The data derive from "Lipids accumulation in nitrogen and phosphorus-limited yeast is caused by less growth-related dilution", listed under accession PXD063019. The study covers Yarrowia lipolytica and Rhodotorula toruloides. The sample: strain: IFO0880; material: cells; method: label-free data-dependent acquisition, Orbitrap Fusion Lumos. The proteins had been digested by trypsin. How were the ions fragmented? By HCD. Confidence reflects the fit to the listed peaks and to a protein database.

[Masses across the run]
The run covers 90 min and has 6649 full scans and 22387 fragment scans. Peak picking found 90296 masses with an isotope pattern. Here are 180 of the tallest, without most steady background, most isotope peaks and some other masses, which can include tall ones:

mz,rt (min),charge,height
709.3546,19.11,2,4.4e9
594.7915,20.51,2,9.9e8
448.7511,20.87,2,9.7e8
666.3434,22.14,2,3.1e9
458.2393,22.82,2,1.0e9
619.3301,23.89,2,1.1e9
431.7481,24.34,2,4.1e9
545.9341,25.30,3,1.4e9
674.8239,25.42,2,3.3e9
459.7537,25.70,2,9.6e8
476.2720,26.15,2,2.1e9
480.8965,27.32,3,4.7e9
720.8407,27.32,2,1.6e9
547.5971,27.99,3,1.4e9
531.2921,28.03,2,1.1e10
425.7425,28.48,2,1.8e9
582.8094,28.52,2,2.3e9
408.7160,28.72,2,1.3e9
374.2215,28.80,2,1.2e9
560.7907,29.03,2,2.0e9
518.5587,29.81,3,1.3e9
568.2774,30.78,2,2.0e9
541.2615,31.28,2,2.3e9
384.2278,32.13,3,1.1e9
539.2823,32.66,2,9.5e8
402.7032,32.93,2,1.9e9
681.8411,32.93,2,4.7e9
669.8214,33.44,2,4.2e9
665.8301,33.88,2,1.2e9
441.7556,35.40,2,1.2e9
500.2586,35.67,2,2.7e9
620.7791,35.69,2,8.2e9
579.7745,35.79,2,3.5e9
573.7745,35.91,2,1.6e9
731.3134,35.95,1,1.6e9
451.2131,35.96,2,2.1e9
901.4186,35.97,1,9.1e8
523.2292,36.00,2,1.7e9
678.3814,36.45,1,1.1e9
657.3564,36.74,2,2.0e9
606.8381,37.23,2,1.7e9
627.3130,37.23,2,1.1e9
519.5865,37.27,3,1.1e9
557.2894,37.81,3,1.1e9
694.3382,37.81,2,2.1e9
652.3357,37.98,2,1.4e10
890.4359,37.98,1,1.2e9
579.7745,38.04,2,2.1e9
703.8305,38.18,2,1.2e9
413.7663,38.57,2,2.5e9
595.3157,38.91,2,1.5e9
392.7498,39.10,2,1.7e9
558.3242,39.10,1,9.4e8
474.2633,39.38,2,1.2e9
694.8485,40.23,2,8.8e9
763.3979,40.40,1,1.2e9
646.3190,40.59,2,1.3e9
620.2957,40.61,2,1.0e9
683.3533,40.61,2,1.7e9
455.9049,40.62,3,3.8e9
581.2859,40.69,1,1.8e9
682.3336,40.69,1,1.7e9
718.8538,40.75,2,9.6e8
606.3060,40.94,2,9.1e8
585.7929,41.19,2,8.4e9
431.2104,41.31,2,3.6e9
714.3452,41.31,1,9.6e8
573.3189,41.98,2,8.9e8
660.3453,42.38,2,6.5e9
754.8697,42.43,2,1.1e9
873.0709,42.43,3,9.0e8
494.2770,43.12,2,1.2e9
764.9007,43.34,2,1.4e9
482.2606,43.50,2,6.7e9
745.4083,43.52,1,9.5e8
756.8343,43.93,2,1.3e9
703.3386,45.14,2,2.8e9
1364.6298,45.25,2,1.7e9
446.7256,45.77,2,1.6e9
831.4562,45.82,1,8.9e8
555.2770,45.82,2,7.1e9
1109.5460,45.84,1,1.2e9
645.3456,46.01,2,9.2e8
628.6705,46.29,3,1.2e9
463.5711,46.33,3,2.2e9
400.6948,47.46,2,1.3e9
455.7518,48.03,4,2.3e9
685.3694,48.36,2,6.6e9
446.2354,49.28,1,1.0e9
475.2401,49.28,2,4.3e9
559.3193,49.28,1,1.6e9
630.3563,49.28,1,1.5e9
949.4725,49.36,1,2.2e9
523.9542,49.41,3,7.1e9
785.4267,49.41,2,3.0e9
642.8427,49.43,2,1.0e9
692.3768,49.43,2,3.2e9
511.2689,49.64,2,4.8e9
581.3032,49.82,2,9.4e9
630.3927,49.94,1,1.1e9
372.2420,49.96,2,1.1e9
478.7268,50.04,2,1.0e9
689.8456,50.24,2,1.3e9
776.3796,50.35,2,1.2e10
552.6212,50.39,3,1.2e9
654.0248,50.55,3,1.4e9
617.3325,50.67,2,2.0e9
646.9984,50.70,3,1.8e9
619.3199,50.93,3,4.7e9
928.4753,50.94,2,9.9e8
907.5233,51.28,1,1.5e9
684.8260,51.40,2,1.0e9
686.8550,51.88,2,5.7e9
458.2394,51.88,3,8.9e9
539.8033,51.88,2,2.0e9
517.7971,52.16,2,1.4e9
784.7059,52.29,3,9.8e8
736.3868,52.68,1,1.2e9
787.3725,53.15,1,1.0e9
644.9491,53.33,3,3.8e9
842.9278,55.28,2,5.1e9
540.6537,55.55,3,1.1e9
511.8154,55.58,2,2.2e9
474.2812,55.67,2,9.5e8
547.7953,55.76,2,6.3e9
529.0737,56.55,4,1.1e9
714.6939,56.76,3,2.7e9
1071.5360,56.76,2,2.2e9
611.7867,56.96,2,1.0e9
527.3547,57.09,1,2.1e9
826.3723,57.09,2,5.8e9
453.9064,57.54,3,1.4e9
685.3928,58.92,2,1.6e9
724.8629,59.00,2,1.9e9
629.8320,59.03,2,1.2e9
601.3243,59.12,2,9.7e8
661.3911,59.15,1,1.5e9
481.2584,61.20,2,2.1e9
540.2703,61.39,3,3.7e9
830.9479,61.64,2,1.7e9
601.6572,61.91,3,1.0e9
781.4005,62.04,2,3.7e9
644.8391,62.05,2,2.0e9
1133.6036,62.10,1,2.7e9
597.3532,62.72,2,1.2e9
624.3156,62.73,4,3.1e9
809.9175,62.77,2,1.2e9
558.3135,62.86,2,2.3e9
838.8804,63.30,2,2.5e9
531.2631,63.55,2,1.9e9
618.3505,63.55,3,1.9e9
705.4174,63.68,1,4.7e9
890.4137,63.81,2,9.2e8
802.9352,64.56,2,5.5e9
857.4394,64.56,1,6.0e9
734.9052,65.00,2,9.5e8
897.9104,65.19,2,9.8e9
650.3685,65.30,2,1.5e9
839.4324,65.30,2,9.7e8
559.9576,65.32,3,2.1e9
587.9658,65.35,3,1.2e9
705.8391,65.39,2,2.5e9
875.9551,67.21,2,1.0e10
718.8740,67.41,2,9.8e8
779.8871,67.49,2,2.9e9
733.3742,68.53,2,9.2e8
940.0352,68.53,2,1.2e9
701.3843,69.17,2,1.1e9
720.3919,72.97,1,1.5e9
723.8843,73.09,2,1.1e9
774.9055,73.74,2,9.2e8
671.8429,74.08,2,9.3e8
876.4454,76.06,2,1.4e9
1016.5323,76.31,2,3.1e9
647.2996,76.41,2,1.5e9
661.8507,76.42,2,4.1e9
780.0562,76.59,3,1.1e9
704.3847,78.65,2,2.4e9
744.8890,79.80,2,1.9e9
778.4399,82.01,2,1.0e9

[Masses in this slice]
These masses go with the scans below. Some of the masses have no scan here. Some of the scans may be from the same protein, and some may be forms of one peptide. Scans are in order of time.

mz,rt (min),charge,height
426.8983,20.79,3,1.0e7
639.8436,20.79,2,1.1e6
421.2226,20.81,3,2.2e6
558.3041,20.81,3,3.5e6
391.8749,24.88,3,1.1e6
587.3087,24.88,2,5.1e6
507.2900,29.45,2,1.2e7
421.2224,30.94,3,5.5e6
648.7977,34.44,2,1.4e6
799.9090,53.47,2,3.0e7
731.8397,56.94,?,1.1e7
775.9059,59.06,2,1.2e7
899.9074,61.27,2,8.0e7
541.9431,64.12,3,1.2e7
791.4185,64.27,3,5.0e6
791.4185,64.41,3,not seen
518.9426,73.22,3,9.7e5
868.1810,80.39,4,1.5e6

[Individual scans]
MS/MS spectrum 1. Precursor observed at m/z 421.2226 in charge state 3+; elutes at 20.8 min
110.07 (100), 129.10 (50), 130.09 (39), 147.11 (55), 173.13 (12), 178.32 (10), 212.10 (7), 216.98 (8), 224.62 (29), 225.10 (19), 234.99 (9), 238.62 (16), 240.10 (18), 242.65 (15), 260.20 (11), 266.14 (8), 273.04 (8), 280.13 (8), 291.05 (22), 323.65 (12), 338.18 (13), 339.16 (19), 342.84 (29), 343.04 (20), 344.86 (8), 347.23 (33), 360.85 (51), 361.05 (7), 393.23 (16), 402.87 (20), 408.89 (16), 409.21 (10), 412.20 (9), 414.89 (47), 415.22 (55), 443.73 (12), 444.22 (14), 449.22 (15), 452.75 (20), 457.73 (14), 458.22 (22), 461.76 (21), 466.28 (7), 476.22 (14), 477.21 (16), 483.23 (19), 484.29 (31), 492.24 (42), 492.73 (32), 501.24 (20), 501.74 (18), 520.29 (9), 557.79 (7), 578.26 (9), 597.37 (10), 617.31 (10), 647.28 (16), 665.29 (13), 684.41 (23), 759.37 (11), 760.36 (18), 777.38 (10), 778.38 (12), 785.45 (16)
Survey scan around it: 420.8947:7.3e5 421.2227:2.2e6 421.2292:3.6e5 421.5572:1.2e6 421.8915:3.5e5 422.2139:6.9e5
Interpretation: (pyro)-QEVHTSLHSIK 99%
Source protein: Ribosome biogenesis protein Noc4 (FGENESH: predicted gene_2.231, A0A0K3CDE7)
Explained peaks:
147.11 → y(1)
260.20 → y(2)
347.23 → y(3)
484.29 → y(4)
242.65 → y(4) 2+
597.37 → y(5)
684.41 → y(6)
785.45 → y(7)
393.23 → y(7) 2+
461.76 → y(8) 2+
477.21 → b(4)
578.26 → b(5)
665.29 → b(6)
778.38 → b(7)
458.22 → b(8) 2+
501.74 → b(9) 2+
129.10 → y(1)-H2O
130.09 → y(1)-NH3
466.28 → y(4)-H2O
452.75 → y(8)-H2O 2+
647.28 → b(6)-H2O
760.36 → b(7)-H2O
449.22 → b(8)-H2O 2+
492.73 → b(9)-H2O 2+
415.22 → p-H2O 3+
225.10 → internal HS
338.18 → internal VHT
110.07 → immonium H

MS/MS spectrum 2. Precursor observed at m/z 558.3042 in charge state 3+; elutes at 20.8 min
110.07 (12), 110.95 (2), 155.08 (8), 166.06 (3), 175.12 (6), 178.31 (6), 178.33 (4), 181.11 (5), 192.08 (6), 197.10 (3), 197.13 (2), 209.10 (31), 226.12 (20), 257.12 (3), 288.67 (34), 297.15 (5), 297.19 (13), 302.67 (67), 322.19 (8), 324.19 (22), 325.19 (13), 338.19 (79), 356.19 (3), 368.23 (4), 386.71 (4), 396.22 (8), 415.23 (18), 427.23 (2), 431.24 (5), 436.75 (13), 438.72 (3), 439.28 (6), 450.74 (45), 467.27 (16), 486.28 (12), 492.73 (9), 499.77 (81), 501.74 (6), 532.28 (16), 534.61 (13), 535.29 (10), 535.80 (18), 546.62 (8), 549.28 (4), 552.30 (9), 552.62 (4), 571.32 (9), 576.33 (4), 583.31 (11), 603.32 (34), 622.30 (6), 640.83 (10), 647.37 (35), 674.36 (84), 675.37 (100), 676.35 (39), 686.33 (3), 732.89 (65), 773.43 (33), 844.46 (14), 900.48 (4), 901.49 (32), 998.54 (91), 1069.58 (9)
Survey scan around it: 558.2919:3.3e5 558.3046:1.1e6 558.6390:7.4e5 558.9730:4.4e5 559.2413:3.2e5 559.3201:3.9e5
Interpretation: GRGPVHAPGAVAATQQR 99%
Source protein: RRM domain-containing protein (AAT19DRAFT_16471, A0A2T0A3G0)
Explained peaks:
175.12 → y(1)
532.28 → y(4)
603.32 → y(5)
674.36 → y(6)
773.43 → y(7)
844.46 → y(8)
901.49 → y(9)
998.54 → y(10)
499.77 → y(10) 2+
1069.58 → y(11)
535.29 → y(11) 2+
467.27 → b(5)
302.67 → b(6) 2+
675.37 → b(7)
338.19 → b(7) 2+
386.71 → b(8) 2+
415.23 → b(9) 2+
900.48 → b(10)
450.74 → b(10) 2+
535.80 → b(12) 2+
571.32 → b(13) 2+
197.10 → b(2)-NH3
439.28 → a(5)
647.37 → a(7)
552.30 → p-H2O 3+
155.08 → internal GP
181.11 → internal HA-CO
209.10 → internal HA
226.12 → internal APG
257.12 → internal QQ
297.15 → internal APGA
325.19 → internal PGAV
396.22 → internal PGAVA
110.07 → immonium H

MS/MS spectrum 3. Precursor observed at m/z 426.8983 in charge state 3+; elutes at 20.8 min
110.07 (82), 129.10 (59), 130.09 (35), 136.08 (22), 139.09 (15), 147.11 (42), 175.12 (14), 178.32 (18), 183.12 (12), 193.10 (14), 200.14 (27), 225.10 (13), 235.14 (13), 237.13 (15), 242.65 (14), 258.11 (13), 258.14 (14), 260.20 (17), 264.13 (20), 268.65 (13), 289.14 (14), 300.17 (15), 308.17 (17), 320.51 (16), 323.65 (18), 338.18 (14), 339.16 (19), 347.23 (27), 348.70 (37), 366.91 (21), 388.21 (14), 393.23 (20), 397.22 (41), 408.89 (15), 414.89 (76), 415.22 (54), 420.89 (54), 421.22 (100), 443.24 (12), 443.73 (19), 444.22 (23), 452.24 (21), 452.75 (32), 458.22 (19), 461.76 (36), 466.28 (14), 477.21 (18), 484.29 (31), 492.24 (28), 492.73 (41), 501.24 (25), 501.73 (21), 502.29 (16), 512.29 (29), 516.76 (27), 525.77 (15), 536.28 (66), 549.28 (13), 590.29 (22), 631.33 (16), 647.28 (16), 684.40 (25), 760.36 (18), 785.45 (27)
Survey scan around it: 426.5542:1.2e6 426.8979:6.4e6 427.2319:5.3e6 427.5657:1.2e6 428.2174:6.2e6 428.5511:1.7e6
Compared with scan 1, this peptide measures about 17.03 Da heavier. The peaks in common include scan 1's y(2), y(3), y(4), y(4) 2+, y(6), y(7), y(7) 2+ and y(8) 2+.
Interpretation: QEVHTSLHSIK 99%
Source protein: Ribosome biogenesis protein Noc4 (FGENESH: predicted gene_2.231, A0A0K3CDE7)
Explained peaks:
147.11 → y(1)
260.20 → y(2)
347.23 → y(3)
484.29 → y(4)
242.65 → y(4) 2+
684.40 → y(6)
785.45 → y(7)
393.23 → y(7) 2+
461.76 → y(8) 2+
308.17 → y(8) 3+
258.11 → b(2)
129.10 → y(1)-H2O
130.09 → y(1)-NH3
466.28 → y(4)-H2O
452.75 → y(8)-H2O 2+
502.29 → y(9)-H2O 2+
339.16 → b(3)-H2O
477.21 → b(4)-NH3
289.14 → b(5)-H2O 2+
458.22 → b(8)-NH3 2+
501.24 → b(9)-H2O 2+
501.73 → b(9)-NH3 2+
420.89 → p-H2O 3+
421.22 → p-NH3 3+
225.10 → internal HS
237.13 → internal VH
338.18 → internal VHT
110.07 → immonium H

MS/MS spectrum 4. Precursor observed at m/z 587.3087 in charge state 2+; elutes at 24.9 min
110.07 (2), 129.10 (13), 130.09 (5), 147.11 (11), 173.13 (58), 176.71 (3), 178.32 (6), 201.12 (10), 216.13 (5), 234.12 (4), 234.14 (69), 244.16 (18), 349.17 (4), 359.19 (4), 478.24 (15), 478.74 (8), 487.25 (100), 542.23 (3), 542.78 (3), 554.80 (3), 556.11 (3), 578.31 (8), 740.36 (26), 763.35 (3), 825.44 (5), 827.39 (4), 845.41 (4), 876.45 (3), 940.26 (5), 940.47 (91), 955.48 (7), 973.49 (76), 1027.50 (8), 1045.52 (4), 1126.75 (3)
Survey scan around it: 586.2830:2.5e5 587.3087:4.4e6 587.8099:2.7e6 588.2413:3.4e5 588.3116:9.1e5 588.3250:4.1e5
Interpretation: SLPIREEDSK 99%
Source protein: Ribosome biogenesis protein Noc4 (FGENESH: predicted gene_2.231, A0A0K3CDE7)
Explained peaks:
147.11 → y(1)
234.14 → y(2)
349.17 → y(3)
763.35 → y(6)
876.45 → y(7)
973.49 → y(8)
487.25 → y(8) 2+
201.12 → b(2)
825.44 → b(7)
940.47 → b(8)
1027.50 → b(9)
129.10 → y(1)-H2O
130.09 → y(1)-NH3
216.13 → y(2)-H2O
955.48 → y(8)-H2O
478.24 → y(8)-H2O 2+
478.74 → y(8)-NH3 2+
173.13 → a(2)
578.31 → p-H2O 2+
740.36 → internal PIREED

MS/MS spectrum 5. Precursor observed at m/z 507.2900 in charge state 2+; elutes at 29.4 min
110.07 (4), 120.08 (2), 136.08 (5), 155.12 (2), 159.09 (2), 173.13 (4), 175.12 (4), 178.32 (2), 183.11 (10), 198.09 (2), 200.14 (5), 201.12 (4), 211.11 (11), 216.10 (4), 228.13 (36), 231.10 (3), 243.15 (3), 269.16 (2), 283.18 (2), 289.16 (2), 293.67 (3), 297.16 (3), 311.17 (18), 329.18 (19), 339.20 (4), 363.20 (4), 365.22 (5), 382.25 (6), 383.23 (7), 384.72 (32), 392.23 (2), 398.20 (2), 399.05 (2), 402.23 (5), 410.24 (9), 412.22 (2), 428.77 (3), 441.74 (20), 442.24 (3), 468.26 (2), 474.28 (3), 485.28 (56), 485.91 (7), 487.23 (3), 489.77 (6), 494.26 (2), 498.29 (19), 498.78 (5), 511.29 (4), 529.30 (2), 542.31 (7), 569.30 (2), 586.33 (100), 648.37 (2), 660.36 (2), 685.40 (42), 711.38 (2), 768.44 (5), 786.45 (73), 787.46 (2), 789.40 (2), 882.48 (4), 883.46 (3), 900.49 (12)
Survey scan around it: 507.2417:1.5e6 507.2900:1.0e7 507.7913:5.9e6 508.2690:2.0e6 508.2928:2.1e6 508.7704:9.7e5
Interpretation: LNTVTPVNR 99%
Source protein: tryptophan--tRNA ligase (FGENESH: predicted gene_7.396, A0A0K3CI14)
Explained peaks:
175.12 → y(1)
289.16 → y(2)
485.28 → y(4)
243.15 → y(4) 2+
586.33 → y(5)
293.67 → y(5) 2+
685.40 → y(6)
786.45 → y(7)
900.49 → y(8)
228.13 → b(2)
329.18 → b(3)
529.30 → b(5)
468.26 → y(4)-NH3
569.30 → y(5)-NH3
768.44 → y(7)-H2O
384.72 → y(7)-H2O 2+
882.48 → y(8)-H2O
883.46 → y(8)-NH3
441.74 → y(8)-H2O 2+
442.24 → y(8)-NH3 2+
211.11 → b(2)-NH3
311.17 → b(3)-H2O
410.24 → b(4)-H2O
511.29 → b(5)-H2O
200.14 → a(2)
498.29 → p-H2O 2+
498.78 → p-NH3 2+
173.13 → internal TV-CO
183.11 → internal TV-H2O
198.09 → internal NT-H2O
201.12 → internal TV
216.10 → internal NT
412.22 → internal TPVN

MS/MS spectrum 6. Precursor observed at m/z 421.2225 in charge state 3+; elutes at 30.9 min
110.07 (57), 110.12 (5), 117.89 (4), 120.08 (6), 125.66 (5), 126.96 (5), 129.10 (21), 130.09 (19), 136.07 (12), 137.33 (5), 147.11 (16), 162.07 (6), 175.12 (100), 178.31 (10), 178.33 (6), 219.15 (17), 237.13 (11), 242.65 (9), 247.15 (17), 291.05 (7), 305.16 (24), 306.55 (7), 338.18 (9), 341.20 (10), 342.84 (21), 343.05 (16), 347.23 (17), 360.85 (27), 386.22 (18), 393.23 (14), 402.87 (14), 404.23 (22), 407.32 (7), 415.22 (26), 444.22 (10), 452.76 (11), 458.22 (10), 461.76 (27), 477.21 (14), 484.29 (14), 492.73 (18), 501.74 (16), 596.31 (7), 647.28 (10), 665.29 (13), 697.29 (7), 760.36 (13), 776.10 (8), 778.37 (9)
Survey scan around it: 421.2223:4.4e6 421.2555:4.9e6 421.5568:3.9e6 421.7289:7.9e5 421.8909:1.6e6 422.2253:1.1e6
Same precursor as scan 1, but 10 min later. Shared peaks include scan 1's b(8) 2+, b(9) 2+, y(1), y(3), y(4), y(4) 2+, y(7) 2+ and y(8) 2+.
Interpretation: (pyro)-QEVHTSLHSIK 99%
Source protein: Ribosome biogenesis protein Noc4 (FGENESH: predicted gene_2.231, A0A0K3CDE7)
Explained peaks:
147.11 → y(1)
347.23 → y(3)
484.29 → y(4)
242.65 → y(4) 2+
393.23 → y(7) 2+
461.76 → y(8) 2+
341.20 → y(9) 3+
477.21 → b(4)
665.29 → b(6)
778.37 → b(7)
458.22 → b(8) 2+
501.74 → b(9) 2+
129.10 → y(1)-H2O
130.09 → y(1)-NH3
452.76 → y(8)-H2O 2+
647.28 → b(6)-H2O
760.36 → b(7)-H2O
492.73 → b(9)-H2O 2+
415.22 → p-H2O 3+
237.13 → internal VH
338.18 → internal VHT
110.07 → immonium H

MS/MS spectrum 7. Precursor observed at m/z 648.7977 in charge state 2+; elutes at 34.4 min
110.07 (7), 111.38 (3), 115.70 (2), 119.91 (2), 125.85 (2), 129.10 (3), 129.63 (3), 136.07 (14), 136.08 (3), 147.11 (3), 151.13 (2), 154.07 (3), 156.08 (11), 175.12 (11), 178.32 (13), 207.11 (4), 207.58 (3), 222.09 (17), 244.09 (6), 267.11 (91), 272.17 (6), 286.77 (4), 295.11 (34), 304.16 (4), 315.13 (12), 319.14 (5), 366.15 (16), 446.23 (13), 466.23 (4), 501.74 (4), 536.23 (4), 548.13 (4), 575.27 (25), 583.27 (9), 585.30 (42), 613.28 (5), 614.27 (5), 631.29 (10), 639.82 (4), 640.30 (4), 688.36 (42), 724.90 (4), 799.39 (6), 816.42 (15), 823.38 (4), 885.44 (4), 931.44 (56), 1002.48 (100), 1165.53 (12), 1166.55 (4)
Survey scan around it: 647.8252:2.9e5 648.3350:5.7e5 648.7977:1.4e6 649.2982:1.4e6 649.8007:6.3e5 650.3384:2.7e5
Interpretation: MYADQIEAAER 99%
Source protein: RRM domain-containing protein (AAT19DRAFT_16471, A0A2T0A3G0)
Explained peaks:
175.12 → y(1)
304.16 → y(2)
446.23 → y(4)
575.27 → y(5)
688.36 → y(6)
816.42 → y(7)
931.44 → y(8)
466.23 → y(8) 2+
1002.48 → y(9)
501.74 → y(9) 2+
1165.53 → y(10)
583.27 → y(10) 2+
295.11 → b(2)
366.15 → b(3)
799.39 → y(7)-NH3
267.11 → a(2)
244.09 → internal DQ
315.13 → internal ADQ
136.07 → immonium Y

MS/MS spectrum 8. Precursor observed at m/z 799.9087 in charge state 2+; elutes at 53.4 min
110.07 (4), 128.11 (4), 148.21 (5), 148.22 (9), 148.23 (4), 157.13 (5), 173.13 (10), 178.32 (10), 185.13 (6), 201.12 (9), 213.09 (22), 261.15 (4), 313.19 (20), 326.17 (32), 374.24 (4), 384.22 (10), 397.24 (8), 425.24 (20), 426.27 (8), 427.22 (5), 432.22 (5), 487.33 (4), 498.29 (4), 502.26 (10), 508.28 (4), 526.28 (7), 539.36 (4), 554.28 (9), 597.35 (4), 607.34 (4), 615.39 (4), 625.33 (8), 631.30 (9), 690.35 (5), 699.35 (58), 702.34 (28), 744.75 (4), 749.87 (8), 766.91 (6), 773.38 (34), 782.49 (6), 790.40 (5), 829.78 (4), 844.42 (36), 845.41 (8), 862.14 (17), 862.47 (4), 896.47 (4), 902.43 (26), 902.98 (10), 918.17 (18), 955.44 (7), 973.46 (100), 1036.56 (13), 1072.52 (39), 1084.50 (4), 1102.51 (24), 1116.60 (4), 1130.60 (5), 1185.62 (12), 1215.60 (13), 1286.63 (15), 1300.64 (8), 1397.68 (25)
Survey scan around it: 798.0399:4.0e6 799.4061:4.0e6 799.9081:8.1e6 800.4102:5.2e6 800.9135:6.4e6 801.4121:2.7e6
Interpretation: ALQALEAGANLDEGAR 99%
Source protein: Cell wall surface anchor family protein (FGENESH: predicted gene_12.136, A0A0K3CNQ7)
Explained peaks:
432.22 → y(4)
845.41 → y(8)
902.43 → y(9)
973.46 → y(10)
1102.51 → y(11)
1215.60 → y(12)
1286.63 → y(13)
185.13 → b(2)
313.19 → b(3)
384.22 → b(4)
1084.50 → y(11)-H2O
157.13 → a(2)
426.27 → internal LQAL
Probably mixed in: VTPDLVEAAAEGSGGPK, 2+, precursor 799.41. Ions: b(2) 201.12, y(6) 502.26, b(5) 526.28, y(7) 631.30, y(8) 702.34, y(9) 773.38, y(10) 844.42, b(9) 896.47, y(12) 1072.52, y(14) 1300.64, y(15) 1397.68

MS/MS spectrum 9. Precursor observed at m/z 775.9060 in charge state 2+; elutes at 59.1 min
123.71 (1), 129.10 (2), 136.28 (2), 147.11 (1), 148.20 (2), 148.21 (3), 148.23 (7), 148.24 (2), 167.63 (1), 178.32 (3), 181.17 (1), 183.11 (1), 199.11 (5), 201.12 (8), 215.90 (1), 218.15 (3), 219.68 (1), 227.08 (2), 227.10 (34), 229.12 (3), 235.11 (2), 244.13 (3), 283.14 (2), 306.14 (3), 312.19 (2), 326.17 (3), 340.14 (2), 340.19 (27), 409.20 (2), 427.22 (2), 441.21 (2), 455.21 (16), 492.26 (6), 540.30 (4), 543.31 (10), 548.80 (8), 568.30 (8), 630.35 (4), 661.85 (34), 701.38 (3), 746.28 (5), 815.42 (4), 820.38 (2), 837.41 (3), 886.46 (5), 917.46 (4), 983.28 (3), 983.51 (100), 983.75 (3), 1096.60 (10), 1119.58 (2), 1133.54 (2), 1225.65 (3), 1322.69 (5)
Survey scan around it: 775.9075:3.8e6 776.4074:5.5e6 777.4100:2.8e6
Interpretation: DLPELPANASPEVAK 99%
Source protein: Cell wall surface anchor family protein (FGENESH: predicted gene_12.136, A0A0K3CNQ7)
Explained peaks:
147.11 → y(1)
218.15 → y(2)
543.31 → y(5)
630.35 → y(6)
701.38 → y(7)
815.42 → y(8)
886.46 → y(9)
983.51 → y(10)
492.26 → y(10) 2+
1096.60 → y(11)
548.80 → y(11) 2+
1225.65 → y(12)
1322.69 → y(13)
661.85 → y(13) 2+
229.12 → b(2)
326.17 → b(3)
455.21 → b(4)
568.30 → b(5)
129.10 → y(1)-H2O
201.12 → a(2)
427.22 → a(4)
540.30 → a(5)
199.11 → internal PE-CO
227.10 → internal PE
283.14 → internal PAN
340.19 → internal LPE
441.21 → internal PANAS

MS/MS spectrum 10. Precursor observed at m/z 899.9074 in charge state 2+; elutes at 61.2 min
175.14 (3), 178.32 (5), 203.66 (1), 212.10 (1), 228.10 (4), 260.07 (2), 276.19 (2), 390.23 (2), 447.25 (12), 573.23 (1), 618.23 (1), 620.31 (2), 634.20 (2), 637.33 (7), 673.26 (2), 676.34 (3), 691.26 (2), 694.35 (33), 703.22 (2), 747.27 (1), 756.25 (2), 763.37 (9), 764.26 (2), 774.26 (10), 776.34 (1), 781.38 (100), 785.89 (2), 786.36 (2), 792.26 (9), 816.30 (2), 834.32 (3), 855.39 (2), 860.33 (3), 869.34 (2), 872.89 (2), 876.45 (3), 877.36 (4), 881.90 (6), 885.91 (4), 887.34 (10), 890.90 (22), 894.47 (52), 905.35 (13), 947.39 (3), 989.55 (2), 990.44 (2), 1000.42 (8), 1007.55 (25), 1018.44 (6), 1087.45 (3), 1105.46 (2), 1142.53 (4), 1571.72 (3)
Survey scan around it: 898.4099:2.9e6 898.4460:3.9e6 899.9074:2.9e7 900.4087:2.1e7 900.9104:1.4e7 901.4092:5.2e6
Interpretation: no confident match

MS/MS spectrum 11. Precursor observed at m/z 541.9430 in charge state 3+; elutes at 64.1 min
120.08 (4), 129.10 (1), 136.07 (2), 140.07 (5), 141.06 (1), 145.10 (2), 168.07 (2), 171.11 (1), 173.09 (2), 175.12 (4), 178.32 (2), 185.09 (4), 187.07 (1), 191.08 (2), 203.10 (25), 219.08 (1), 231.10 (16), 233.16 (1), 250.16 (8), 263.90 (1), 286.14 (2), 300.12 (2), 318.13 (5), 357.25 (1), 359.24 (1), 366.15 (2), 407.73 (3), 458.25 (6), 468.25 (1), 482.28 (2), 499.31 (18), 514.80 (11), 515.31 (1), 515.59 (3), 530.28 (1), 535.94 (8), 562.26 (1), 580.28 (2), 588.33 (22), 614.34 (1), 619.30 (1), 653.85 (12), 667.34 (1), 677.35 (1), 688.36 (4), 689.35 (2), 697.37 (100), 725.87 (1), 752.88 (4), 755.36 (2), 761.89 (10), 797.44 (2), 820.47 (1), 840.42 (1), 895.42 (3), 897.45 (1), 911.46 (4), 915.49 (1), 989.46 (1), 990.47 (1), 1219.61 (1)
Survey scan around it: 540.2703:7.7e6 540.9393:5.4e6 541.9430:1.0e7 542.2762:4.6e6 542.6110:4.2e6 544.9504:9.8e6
Interpretation: TESMFLTSLDPARR 99%
Source protein: Ribosome biogenesis protein Noc4 (FGENESH: predicted gene_2.231, A0A0K3CDE7)
Explained peaks:
175.12 → y(1)
499.31 → y(4)
250.16 → y(4) 2+
614.34 → y(5)
407.73 → y(7) 2+
915.49 → y(8)
458.25 → y(8) 2+
514.80 → y(9) 2+
588.33 → y(10) 2+
653.85 → y(11) 2+
697.37 → y(12) 2+
761.89 → y(13) 2+
231.10 → b(2)
318.13 → b(3)
482.28 → y(4)-NH3
797.44 → y(7)-NH3
688.36 → y(12)-H2O 2+
752.88 → y(13)-H2O 2+
300.12 → b(3)-H2O
203.10 → a(2)
535.94 → p-H2O 3+
191.08 → internal SM-CO
219.08 → internal SM
366.15 → internal SMF
120.08 → immonium F

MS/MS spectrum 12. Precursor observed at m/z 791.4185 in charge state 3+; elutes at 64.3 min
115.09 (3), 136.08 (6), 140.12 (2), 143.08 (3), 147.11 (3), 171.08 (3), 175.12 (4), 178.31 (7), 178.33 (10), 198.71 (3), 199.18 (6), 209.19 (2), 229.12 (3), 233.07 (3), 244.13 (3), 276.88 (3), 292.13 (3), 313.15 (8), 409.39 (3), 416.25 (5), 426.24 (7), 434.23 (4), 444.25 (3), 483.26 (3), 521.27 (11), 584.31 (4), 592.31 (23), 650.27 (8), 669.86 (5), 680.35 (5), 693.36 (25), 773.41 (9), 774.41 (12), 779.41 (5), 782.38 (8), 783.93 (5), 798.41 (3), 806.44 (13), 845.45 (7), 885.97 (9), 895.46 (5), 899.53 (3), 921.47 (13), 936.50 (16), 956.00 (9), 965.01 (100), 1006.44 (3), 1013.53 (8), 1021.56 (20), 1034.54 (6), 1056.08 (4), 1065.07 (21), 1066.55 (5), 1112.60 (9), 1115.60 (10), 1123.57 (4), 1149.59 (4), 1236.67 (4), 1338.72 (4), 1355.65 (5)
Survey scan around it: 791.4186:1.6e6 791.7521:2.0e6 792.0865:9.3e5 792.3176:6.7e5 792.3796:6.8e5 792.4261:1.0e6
Interpretation: AATSLGTSRPAPLDLDLTASASTR 99%
Source protein: Cell wall surface anchor family protein (FGENESH: predicted gene_12.136, A0A0K3CNQ7)
Explained peaks:
175.12 → y(1)
434.23 → y(4)
521.27 → y(5)
592.31 → y(6)
693.36 → y(7)
806.44 → y(8)
921.47 → y(9)
1034.54 → y(10)
1149.59 → y(11)
680.35 → y(13) 2+
885.97 → y(17) 2+
936.50 → y(18) 2+
965.01 → y(19) 2+
1021.56 → y(20) 2+
1065.07 → y(21) 2+
1115.60 → y(22) 2+
143.08 → b(2)
244.13 → b(3)
444.25 → b(5)
845.45 → b(9)
1013.53 → b(11)
1338.72 → b(14)
669.86 → b(14) 2+
956.00 → y(19)-H2O 2+
1056.08 → y(21)-H2O 2+
313.15 → b(4)-H2O
426.24 → b(5)-H2O
483.26 → b(6)-H2O
584.31 → b(7)-H2O
115.09 → a(2)
416.25 → a(5)
229.12 → internal LD

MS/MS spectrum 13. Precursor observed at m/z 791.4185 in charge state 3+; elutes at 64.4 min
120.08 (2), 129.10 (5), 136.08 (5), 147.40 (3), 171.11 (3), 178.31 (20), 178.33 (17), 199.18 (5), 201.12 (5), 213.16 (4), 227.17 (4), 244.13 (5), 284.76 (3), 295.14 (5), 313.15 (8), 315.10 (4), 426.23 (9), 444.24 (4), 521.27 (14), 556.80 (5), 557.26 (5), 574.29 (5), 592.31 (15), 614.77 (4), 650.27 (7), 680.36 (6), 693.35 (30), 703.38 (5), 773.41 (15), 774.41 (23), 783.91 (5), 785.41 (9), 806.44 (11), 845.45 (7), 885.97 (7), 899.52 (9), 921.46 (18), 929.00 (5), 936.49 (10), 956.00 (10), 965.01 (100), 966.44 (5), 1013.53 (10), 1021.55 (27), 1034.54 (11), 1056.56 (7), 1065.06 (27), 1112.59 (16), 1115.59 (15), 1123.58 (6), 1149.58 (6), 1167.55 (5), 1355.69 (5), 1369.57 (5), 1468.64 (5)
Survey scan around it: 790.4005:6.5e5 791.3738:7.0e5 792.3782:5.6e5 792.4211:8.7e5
Same precursor as scan 12 and at about the same time. The peaks in common include scan 12's y(11), y(13) 2+, y(17) 2+, y(18) 2+, y(19) 2+, y(20) 2+, y(21) 2+ and y(22) 2+.
Interpretation: AATSLGTSRPAPLDLDLTASASTR 99%
Source protein: Cell wall surface anchor family protein (FGENESH: predicted gene_12.136, A0A0K3CNQ7)
Explained peaks:
521.27 → y(5)
592.31 → y(6)
693.35 → y(7)
806.44 → y(8)
921.46 → y(9)
1034.54 → y(10)
1149.58 → y(11)
680.36 → y(13) 2+
885.97 → y(17) 2+
936.49 → y(18) 2+
965.01 → y(19) 2+
1021.55 → y(20) 2+
1065.06 → y(21) 2+
1115.59 → y(22) 2+
244.13 → b(3)
444.24 → b(5)
845.45 → b(9)
1013.53 → b(11)
783.91 → b(16) 2+
574.29 → y(6)-H2O
956.00 → y(19)-H2O 2+
1056.56 → y(21)-NH3 2+
313.15 → b(4)-H2O
426.23 → b(5)-H2O
785.41 → p-H2O 3+
171.11 → internal LG
201.12 → internal SL

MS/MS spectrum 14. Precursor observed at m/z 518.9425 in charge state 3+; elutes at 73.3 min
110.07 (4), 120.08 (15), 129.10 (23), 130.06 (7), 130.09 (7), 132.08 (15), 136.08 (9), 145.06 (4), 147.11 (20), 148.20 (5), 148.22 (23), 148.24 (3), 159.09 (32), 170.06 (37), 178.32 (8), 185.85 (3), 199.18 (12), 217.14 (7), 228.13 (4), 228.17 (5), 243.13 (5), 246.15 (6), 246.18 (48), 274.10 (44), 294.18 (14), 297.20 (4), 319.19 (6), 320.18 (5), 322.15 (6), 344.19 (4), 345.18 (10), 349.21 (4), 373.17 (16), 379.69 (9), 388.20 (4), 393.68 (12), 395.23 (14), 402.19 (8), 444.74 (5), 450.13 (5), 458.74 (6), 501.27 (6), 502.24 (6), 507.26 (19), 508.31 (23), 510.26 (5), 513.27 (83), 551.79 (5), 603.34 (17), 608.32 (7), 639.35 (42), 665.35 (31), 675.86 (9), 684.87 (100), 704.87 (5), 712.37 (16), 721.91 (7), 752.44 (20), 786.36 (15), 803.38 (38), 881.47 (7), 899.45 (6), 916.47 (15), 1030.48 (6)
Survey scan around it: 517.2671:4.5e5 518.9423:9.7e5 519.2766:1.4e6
Interpretation: WYRAPEIMLTFK 99%
Source protein: Mitogen-activated protein kinase (FGENESH: predicted gene_2.145, A0A0K3C9B7)
Explained peaks:
147.11 → y(1)
294.18 → y(2)
395.23 → y(3)
508.31 → y(4)
639.35 → y(5)
320.18 → y(5) 2+
752.44 → y(6)
603.34 → y(10) 2+
684.87 → y(11) 2+
803.38 → b(6)
402.19 → b(6) 2+
916.47 → b(7)
458.74 → b(7) 2+
129.10 → y(1)-H2O
130.09 → y(1)-NH3
675.86 → y(11)-H2O 2+
786.36 → b(6)-NH3
393.68 → b(6)-NH3 2+
899.45 → b(7)-NH3
1030.48 → b(8)-NH3
322.15 → a(2)
513.27 → p-NH3 3+
243.13 → internal EI
120.08 → immonium F
136.08 → immonium Y
159.09 → immonium W

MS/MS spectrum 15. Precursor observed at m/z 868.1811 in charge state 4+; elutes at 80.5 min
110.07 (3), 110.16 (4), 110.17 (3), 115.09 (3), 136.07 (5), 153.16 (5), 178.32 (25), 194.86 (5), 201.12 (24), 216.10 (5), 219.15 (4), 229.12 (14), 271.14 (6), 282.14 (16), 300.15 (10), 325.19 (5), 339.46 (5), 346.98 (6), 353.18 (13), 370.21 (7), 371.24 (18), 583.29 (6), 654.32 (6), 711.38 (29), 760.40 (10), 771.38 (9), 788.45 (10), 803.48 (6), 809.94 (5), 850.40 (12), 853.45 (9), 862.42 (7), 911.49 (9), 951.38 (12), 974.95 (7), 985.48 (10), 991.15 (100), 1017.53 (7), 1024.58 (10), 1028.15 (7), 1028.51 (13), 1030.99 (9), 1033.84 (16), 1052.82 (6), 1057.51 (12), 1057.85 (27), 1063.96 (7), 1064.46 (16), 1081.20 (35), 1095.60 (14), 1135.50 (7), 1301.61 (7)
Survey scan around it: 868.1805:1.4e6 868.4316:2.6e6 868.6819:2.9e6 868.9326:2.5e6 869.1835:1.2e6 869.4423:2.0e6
Interpretation: EVAAQPEESRDELYFSVVGMHALTVPQDPVR 90%
Source protein: tryptophan--tRNA ligase (FGENESH: predicted gene_7.396, A0A0K3CI14)
Explained peaks:
371.24 → y(3)
711.38 → y(6)
911.49 → y(8)
1024.58 → y(9)
1095.60 → y(10)
760.40 → y(14) 2+
809.94 → y(15) 2+
853.45 → y(16) 2+
991.15 → y(26) 3+
1057.51 → y(28) 3+
1081.20 → y(29) 3+
229.12 → b(2)
300.15 → b(3)
1033.84 → b(28) 3+
282.14 → b(3)-H2O
353.18 → b(4)-H2O
201.12 → a(2)
271.14 → internal AAQ
325.19 → internal VPQ
370.21 → internal VAAQ
110.07 → immonium H
136.07 → immonium Y
1057.85 → y(28) 3+ isotope

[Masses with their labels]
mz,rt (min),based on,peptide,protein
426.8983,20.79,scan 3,QEVHTSLHSIK,Ribosome biogenesis protein Noc4 (A0A0K3CDE7)
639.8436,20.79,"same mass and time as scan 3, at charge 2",QEVHTSLHSIK,Ribosome biogenesis protein Noc4 (A0A0K3CDE7)
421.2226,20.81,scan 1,(pyro)-QEVHTSLHSIK,Ribosome biogenesis protein Noc4 (A0A0K3CDE7)
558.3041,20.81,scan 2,GRGPVHAPGAVAATQQR,RRM domain-containing protein (A0A2T0A3G0)
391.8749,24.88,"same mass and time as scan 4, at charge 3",SLPIREEDSK,Ribosome biogenesis protein Noc4 (A0A0K3CDE7)
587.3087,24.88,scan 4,SLPIREEDSK,Ribosome biogenesis protein Noc4 (A0A0K3CDE7)
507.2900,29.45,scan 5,LNTVTPVNR,tryptophan--tRNA ligase (A0A0K3CI14)
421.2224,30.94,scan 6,(pyro)-QEVHTSLHSIK,Ribosome biogenesis protein Noc4 (A0A0K3CDE7)
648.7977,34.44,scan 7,MYADQIEAAER,RRM domain-containing protein (A0A2T0A3G0)
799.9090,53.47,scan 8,ALQALEAGANLDEGAR,Cell wall surface anchor family protein (A0A0K3CNQ7)
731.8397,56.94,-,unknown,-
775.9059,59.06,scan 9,DLPELPANASPEVAK,Cell wall surface anchor family protein (A0A0K3CNQ7)
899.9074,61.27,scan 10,unknown,-
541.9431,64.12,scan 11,TESMFLTSLDPARR,Ribosome biogenesis protein Noc4 (A0A0K3CDE7)
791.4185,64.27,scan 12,AATSLGTSRPAPLDLDLTASASTR,Cell wall surface anchor family protein (A0A0K3CNQ7)
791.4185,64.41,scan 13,AATSLGTSRPAPLDLDLTASASTR,Cell wall surface anchor family protein (A0A0K3CNQ7)
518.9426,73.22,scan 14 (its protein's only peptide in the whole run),WYRAPEIMLTFK,Mitogen-activated protein kinase (A0A0K3C9B7) (rests on one peptide)
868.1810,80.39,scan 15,EVAAQPEESRDELYFSVVGMHALTVPQDPVR,tryptophan--tRNA ligase (A0A0K3CI14)

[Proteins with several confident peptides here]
- Scans 1, 3, 4, 6 and 11: 3 peptides of Ribosome biogenesis protein Noc4 (FGENESH: predicted gene_2.231, A0A0K3CDE7). These scans cover residues 78-88, 172-185 and 367-376 of its 647 residues.
- Scans 2 and 7: 2 peptides of RRM domain-containing protein (AAT19DRAFT_16471, A0A2T0A3G0). These scans cover residues 303-313 and 352-368 of its 454 residues.
- Scans 5 and 15: 2 peptides of tryptophan--tRNA ligase (FGENESH: predicted gene_7.396, A0A0K3CI14). These scans cover residues 86-116 and 158-166 of its 413 residues.
- Scans 8, 9, 12 and 13: 3 peptides of Cell wall surface anchor family protein (FGENESH: predicted gene_12.136, A0A0K3CNQ7). These scans cover residues 560-583, 1232-1247 and 1264-1278 of its 1423 residues.